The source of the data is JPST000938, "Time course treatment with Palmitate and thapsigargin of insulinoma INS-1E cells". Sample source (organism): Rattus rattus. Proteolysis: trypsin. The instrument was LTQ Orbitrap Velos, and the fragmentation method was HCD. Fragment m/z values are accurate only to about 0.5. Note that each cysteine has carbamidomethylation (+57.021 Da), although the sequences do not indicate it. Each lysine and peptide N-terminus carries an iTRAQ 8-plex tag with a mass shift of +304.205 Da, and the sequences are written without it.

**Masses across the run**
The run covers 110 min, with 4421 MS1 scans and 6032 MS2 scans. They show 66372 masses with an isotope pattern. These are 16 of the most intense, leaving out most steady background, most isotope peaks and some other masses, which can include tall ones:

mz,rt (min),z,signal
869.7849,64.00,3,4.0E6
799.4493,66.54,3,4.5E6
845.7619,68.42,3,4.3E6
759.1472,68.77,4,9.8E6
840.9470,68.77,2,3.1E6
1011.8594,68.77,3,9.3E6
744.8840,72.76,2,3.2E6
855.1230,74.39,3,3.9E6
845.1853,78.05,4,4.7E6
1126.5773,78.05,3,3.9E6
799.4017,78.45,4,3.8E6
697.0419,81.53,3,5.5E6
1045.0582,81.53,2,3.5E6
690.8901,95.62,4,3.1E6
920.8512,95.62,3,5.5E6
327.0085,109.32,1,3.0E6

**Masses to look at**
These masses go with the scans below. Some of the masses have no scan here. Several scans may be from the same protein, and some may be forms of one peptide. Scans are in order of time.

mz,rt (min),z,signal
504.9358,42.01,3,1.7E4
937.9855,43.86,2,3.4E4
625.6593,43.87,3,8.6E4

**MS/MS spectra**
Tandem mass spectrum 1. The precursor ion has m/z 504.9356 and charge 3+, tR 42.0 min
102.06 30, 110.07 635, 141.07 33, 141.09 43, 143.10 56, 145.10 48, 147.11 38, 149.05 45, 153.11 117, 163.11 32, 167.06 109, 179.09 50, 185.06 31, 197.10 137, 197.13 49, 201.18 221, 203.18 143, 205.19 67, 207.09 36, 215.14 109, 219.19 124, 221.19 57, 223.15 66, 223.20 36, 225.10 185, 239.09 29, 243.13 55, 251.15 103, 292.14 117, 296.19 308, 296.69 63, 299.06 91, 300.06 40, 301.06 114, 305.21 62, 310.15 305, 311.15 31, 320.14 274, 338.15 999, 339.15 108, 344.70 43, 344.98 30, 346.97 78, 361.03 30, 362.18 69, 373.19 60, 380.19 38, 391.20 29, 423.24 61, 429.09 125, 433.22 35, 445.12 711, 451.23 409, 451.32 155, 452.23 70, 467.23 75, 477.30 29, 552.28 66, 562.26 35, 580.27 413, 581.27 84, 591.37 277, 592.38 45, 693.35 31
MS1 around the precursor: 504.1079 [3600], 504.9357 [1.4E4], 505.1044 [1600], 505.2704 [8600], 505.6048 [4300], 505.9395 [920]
Fragment assignments: nothing assigned
Leading candidate: not identified

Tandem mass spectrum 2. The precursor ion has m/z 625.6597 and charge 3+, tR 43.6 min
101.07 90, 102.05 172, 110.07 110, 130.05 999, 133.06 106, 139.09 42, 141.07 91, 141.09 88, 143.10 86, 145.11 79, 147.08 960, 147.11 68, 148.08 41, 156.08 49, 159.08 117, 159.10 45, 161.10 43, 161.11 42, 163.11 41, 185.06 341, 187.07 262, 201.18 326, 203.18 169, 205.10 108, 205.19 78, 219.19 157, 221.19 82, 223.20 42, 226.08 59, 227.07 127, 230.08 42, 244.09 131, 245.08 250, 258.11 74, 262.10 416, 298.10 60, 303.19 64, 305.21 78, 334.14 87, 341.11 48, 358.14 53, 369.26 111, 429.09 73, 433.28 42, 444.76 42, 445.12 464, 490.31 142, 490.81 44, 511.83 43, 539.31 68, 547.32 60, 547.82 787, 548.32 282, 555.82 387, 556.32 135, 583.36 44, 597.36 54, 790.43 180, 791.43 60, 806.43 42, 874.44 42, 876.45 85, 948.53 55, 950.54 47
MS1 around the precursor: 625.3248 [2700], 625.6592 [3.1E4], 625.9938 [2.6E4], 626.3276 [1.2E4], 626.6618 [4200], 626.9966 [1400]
Fragment assignments:
  145.11 y2++
  547.82 b8++
Leading candidate: TFRADGAATYVENR - 90%

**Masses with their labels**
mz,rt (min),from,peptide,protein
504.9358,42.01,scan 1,unassigned,-
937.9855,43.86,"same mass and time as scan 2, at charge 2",TFRADGAATYVENR,Sphk2
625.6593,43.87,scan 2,TFRADGAATYVENR,Sphk2